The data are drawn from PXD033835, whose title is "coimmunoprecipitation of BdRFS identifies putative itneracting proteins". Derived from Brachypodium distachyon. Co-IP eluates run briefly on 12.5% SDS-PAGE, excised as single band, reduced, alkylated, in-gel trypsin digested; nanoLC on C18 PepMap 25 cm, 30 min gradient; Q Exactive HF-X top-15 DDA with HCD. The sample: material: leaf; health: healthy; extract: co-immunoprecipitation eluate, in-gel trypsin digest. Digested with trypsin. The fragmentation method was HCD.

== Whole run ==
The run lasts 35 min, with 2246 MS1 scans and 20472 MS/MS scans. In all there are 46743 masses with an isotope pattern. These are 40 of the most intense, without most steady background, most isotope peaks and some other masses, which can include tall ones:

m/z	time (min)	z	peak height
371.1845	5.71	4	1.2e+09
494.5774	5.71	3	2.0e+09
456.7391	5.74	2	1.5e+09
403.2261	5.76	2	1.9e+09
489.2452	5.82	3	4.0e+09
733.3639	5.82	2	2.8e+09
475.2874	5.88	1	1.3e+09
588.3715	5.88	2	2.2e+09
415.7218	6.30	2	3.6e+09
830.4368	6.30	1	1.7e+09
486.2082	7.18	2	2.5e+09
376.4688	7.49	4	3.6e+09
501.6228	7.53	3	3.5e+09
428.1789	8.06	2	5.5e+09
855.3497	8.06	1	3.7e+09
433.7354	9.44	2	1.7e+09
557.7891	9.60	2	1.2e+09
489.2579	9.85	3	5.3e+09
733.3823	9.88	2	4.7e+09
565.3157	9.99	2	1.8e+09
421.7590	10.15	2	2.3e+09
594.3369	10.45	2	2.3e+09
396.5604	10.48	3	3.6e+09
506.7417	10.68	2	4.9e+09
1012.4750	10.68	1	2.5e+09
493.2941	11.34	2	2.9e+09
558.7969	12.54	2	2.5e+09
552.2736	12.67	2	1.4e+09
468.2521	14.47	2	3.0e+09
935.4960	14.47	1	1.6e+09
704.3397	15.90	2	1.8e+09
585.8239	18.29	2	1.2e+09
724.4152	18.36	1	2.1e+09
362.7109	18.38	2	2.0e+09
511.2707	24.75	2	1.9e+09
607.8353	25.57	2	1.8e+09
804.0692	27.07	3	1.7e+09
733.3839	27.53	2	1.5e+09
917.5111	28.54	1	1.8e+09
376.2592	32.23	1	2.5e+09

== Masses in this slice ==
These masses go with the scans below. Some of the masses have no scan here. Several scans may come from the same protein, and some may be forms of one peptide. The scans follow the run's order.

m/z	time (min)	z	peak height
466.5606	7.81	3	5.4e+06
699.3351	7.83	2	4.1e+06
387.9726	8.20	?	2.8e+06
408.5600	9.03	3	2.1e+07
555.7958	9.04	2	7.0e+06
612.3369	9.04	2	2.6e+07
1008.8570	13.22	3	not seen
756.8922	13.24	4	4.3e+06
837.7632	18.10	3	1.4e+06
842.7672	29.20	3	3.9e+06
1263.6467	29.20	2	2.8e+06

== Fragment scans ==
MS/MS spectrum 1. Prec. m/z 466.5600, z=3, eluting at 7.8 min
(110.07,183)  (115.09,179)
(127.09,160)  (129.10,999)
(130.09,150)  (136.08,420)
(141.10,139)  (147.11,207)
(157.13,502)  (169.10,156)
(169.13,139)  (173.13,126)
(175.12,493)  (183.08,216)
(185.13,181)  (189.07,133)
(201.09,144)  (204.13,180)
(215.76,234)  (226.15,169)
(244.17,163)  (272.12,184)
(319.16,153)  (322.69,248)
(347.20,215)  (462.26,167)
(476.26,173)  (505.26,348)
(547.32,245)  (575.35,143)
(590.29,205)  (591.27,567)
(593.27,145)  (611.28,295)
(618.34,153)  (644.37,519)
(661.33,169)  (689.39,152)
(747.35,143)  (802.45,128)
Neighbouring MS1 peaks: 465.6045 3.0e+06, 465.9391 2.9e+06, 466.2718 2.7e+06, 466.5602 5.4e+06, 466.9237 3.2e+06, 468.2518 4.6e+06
Peak labels:
* 110.07 = Imm-H
* 175.12 = y1
* 347.20 = y3
* 591.27 = y5
* 593.27 = b6-H2O
* 611.28 = b6
Peptide candidates:
1. SDAHLSPVDEATR (90%)

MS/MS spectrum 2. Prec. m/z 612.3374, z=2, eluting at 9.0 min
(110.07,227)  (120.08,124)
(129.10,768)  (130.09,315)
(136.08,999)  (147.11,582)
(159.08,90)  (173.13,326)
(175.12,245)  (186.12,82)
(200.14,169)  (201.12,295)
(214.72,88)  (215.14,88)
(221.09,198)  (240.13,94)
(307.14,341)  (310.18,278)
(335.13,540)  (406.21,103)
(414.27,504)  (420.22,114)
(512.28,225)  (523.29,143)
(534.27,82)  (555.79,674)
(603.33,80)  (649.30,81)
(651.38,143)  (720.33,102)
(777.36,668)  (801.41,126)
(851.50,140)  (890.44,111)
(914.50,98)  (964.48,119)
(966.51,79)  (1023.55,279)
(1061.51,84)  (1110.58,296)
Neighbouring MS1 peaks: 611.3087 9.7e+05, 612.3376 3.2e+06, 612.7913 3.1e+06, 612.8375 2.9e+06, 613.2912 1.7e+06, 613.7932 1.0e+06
Peak labels:
* 129.10 = y1-H2O
* 130.09 = y1-NH3
* 136.08 = Imm-Y
* 147.11 = y1
* 173.13 = a2
* 201.12 = b2
* 240.13 = b3-H2O
* 310.18 = y2
* 512.28 = y9 2+
* 523.29 = y4
* 555.79 = y10 2+
* 603.33 = parent-H2O 2+
* 651.38 = y5
* 851.50 = y7
* 914.50 = b9
* 1023.55 = y9
* 1110.58 = y10
Peptide candidates:
1. ISGDSLKNVYK (99%)
Looks chimeric with: YGNIGADQVC[Carbamidomethyl]K, 2+, precursor 612.79. Ions: b2 221.09, y2 307.14, b3 335.13, y3 406.21, y4 534.27, y5 649.30, y6 720.33, y7 777.36, y8 890.44, y10 1061.51

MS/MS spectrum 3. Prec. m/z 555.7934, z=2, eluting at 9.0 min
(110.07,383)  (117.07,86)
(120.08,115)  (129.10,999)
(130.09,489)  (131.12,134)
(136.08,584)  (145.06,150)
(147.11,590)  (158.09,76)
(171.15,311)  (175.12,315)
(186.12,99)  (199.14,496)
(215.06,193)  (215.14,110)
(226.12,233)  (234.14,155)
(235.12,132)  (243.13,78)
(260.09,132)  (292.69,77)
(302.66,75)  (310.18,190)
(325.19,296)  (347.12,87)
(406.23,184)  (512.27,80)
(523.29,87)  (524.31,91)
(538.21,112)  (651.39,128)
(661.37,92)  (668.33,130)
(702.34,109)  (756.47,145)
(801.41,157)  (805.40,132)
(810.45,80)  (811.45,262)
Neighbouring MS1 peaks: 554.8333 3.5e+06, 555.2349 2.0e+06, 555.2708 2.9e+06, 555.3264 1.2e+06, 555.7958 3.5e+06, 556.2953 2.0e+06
Relative to scan 2, the neutral mass is about 113.09 Da lighter. The two peak together, so the shorter may have broken off the longer in the ion source. Recurring here: scan 2's y1, y2, y4, y5 and y9 2+. Moved by the same mass: that scan's b9 to 801.41 (b8 here).
Peak labels:
* 117.07 = a2
* 129.10 = y1-H2O
* 130.09 = y1-NH3
* 136.08 = Imm-Y
* 145.06 = b2
* 147.11 = y1
* 260.09 = b3
* 310.18 = y2
* 347.12 = b4
* 512.27 = y9 2+
* 523.29 = y4
* 651.39 = y5
* 702.34 = b7
* 801.41 = b8
Peptide candidates:
1. SGDSLKNVYK (99%)

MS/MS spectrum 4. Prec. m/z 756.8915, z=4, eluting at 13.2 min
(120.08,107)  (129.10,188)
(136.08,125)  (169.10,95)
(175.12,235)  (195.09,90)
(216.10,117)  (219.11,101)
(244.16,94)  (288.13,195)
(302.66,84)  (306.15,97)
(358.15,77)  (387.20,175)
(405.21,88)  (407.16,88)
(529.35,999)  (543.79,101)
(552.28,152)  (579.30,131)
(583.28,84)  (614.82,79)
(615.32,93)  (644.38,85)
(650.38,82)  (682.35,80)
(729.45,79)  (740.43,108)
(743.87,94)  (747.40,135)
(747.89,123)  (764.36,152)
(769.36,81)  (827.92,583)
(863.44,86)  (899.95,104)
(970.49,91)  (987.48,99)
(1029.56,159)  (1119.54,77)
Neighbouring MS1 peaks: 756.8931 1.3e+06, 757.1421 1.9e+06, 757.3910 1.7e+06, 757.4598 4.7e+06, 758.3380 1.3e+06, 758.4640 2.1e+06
Peak labels:
* 120.08 = Imm-F
* 129.10 = y1-H2O
* 216.10 = int ASG
* 219.11 = b2
* 288.13 = b3-H2O
* 306.15 = b3
* 387.20 = b4-H2O
* 405.21 = b4
* 552.28 = y18 3+
* 614.82 = y12 2+
* 743.87 = y16 2+
* 827.92 = y18 2+
* 863.44 = y19 2+
* 987.48 = b12
* 1029.56 = y9
Peptide candidates:
1. FASVPSGGGGVAVAAAAPASGGGGAAPAAEKKEEK (90%)

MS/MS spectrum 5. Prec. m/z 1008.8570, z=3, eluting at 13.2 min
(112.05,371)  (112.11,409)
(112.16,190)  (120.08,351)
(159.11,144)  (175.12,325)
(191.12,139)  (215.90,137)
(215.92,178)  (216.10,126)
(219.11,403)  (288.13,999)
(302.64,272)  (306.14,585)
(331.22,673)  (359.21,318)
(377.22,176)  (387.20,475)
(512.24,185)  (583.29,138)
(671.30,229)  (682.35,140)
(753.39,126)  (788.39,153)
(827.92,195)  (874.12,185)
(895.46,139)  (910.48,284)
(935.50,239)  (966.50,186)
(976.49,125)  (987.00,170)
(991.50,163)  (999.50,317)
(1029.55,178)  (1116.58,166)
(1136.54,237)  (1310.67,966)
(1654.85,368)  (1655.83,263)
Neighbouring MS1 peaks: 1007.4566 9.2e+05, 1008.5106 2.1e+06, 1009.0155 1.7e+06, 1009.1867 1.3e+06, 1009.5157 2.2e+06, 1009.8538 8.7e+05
Same neutral mass as scan 4, at another charge and at about the same time. Recurring here: scan 4's b2, b3, y9 and y18 2+.
Peak labels:
* 120.08 = Imm-F
* 191.12 = a2
* 216.10 = int ASG
* 219.11 = b2
* 288.13 = b3-H2O
* 306.14 = b3
* 387.20 = b4-H2O
* 827.92 = y18 2+
* 1029.55 = y9
* 1310.67 = b32 2+
* 1654.85 = y18
Peptide candidates:
1. FASVPSGGGGVAVAAAAPASGGGGAAPAAEKKEEK (60%)

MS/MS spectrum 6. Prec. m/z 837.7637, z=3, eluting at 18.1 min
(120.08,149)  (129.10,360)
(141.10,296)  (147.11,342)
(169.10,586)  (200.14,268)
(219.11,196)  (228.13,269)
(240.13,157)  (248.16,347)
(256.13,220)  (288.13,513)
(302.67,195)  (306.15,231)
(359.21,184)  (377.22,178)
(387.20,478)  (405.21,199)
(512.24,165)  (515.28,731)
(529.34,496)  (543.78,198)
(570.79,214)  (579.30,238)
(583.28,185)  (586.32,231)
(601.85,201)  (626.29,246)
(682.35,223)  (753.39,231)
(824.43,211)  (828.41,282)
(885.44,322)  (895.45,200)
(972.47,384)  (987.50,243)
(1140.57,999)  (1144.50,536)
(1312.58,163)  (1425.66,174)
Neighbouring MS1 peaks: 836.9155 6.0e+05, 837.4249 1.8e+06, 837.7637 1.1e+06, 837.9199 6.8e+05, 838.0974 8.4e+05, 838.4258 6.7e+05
Peak labels:
* 120.08 = Imm-F
* 129.10 = y1-H2O
* 141.10 = int AP-CO
* 147.11 = y1
* 169.10 = int AP
* 219.11 = b2
* 228.13 = int GVA
* 240.13 = int AAP
* 256.13 = int PAS
* 288.13 = b3-H2O
* 306.15 = b3
* 377.22 = a4
* 387.20 = b4-H2O
* 405.21 = b4
* 515.28 = y5
* 570.79 = y14 2+
* 586.32 = y6
* 753.39 = y9-H2O
* 828.41 = y10
* 885.44 = y11
* 895.45 = y23-H2O 2+
* 972.47 = y12
* 987.50 = b12
* 1140.57 = y14
Peptide candidates:
1. FASVPSGGGGVAVAAAAPASGGGGAAPAAEK with an M+1 precursor (90%)

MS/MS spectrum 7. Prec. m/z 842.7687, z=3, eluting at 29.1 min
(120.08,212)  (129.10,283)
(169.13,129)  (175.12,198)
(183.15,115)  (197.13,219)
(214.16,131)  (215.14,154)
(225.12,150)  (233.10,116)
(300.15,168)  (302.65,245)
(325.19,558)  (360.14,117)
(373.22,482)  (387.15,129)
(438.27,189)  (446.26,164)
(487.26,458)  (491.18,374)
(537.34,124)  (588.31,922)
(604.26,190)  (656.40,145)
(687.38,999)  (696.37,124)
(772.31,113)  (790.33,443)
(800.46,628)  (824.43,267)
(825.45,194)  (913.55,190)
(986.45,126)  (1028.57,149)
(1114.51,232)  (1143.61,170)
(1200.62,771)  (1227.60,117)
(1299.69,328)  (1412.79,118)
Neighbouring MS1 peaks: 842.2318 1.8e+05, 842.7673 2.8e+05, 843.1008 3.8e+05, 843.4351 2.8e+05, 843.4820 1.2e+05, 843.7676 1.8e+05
Peak labels:
* 169.13 = int PV-CO
* 175.12 = y1
* 197.13 = int PV
* 233.10 = b2
* 300.15 = int EIG
* 325.19 = int PVQ
* 360.14 = int TEE
* 373.22 = y3
* 387.15 = int VGDD
* 438.27 = int PVQI
* 487.26 = y4
* 491.18 = b4
* 537.34 = int PVQIV
* 588.31 = y5
* 604.26 = b5
* 687.38 = y6
* 772.31 = b7-H2O
* 790.33 = b7
* 800.46 = y7
* 913.55 = y8
* 986.45 = b9
* 1028.57 = y9
* 1114.51 = b10
* 1143.61 = y10
* 1200.62 = y11
* 1227.60 = b11
* 1299.69 = y12
* 1412.79 = y13
Peptide candidates:
1. MTEEIGEPVQIVGDDLLVTNPTR (99%)

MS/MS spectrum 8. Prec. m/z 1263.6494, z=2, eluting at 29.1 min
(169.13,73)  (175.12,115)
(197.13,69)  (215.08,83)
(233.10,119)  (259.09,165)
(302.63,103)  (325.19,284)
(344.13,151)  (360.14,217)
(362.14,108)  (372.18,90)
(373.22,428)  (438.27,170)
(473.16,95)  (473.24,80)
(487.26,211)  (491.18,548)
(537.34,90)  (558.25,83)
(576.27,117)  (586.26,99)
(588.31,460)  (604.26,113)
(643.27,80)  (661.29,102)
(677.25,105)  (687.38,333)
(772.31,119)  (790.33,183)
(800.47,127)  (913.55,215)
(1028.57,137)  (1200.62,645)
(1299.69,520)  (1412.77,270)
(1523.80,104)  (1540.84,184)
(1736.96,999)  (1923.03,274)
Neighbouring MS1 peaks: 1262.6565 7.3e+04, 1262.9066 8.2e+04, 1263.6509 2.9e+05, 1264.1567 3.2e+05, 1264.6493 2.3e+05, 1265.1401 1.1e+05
The same neutral mass as scan 7, in a different charge state and at about the same time. Shared peaks include scan 7's y5, y6, y7, y8, y9, y11, y12 and y13.
Peak labels:
* 169.13 = int PV-CO
* 175.12 = y1
* 197.13 = int PV
* 215.08 = b2-H2O
* 233.10 = b2
* 259.09 = int EE
* 325.19 = int PVQ
* 344.13 = b3-H2O
* 360.14 = int TEE
* 362.14 = b3
* 372.18 = int EEI
* 373.22 = y3
* 438.27 = int PVQI
* 487.26 = y4
* 491.18 = b4
* 537.34 = int PVQIV
* 576.27 = a5
* 586.26 = b5-H2O
* 588.31 = y5
* 604.26 = b5
* 643.27 = b6-H2O
* 661.29 = b6
* 687.38 = y6
* 772.31 = b7-H2O
* 790.33 = b7
* 800.47 = y7
* 913.55 = y8
* 1028.57 = y9
* 1200.62 = y11
* 1299.69 = y12
* 1412.77 = y13
* 1523.80 = y14-NH3
* 1540.84 = y14
* 1736.96 = y16
* 1923.03 = y18
Peptide candidates:
1. MTEEIGEPVQIVGDDLLVTNPTR (99%)

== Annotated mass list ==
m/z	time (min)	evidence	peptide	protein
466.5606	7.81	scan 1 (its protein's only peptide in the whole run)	SDAHLSPVDEATR	Maternal effect embryo arrest 59 (I1H749) (rests on one peptide)
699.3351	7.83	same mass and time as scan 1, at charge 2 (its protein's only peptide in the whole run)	SDAHLSPVDEATR	Maternal effect embryo arrest 59 (I1H749) (rests on one peptide)
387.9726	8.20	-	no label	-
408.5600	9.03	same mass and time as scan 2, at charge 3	ISGDSLKNVYK	phosphopyruvate hydratase (I1I3D1)
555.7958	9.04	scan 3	SGDSLKNVYK	phosphopyruvate hydratase (I1I3D1)
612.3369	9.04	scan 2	ISGDSLKNVYK	phosphopyruvate hydratase (I1I3D1)
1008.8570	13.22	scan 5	FASVPSGGGGVAVAAAAPASGGGGAAPAAEKKEEK (uncertain)	60S acidic ribosomal protein P2A (I1IXG5), if the peptide is right
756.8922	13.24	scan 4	FASVPSGGGGVAVAAAAPASGGGGAAPAAEKKEEK	60S acidic ribosomal protein P2A (I1IXG5)
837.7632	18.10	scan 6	FASVPSGGGGVAVAAAAPASGGGGAAPAAEK with an M+1 precursor	60S acidic ribosomal protein P2A (I1IXG5)
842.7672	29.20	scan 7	MTEEIGEPVQIVGDDLLVTNPTR	phosphopyruvate hydratase (I1I3D1)
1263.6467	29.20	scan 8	MTEEIGEPVQIVGDDLLVTNPTR	phosphopyruvate hydratase (I1I3D1)

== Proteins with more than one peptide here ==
- Scans 2, 3, 7 and 8: 3 peptides of phosphopyruvate hydratase (LOC100837902, I1I3D1). These scans cover residues 280-290 and 316-338 of its 446 residues.
- Scans 4 and 6: 2 peptides of 60S acidic ribosomal protein P2A (LOC104581254, I1IXG5). These scans cover residues 62-96 of its 113 residues. Scan 5 may belong here too.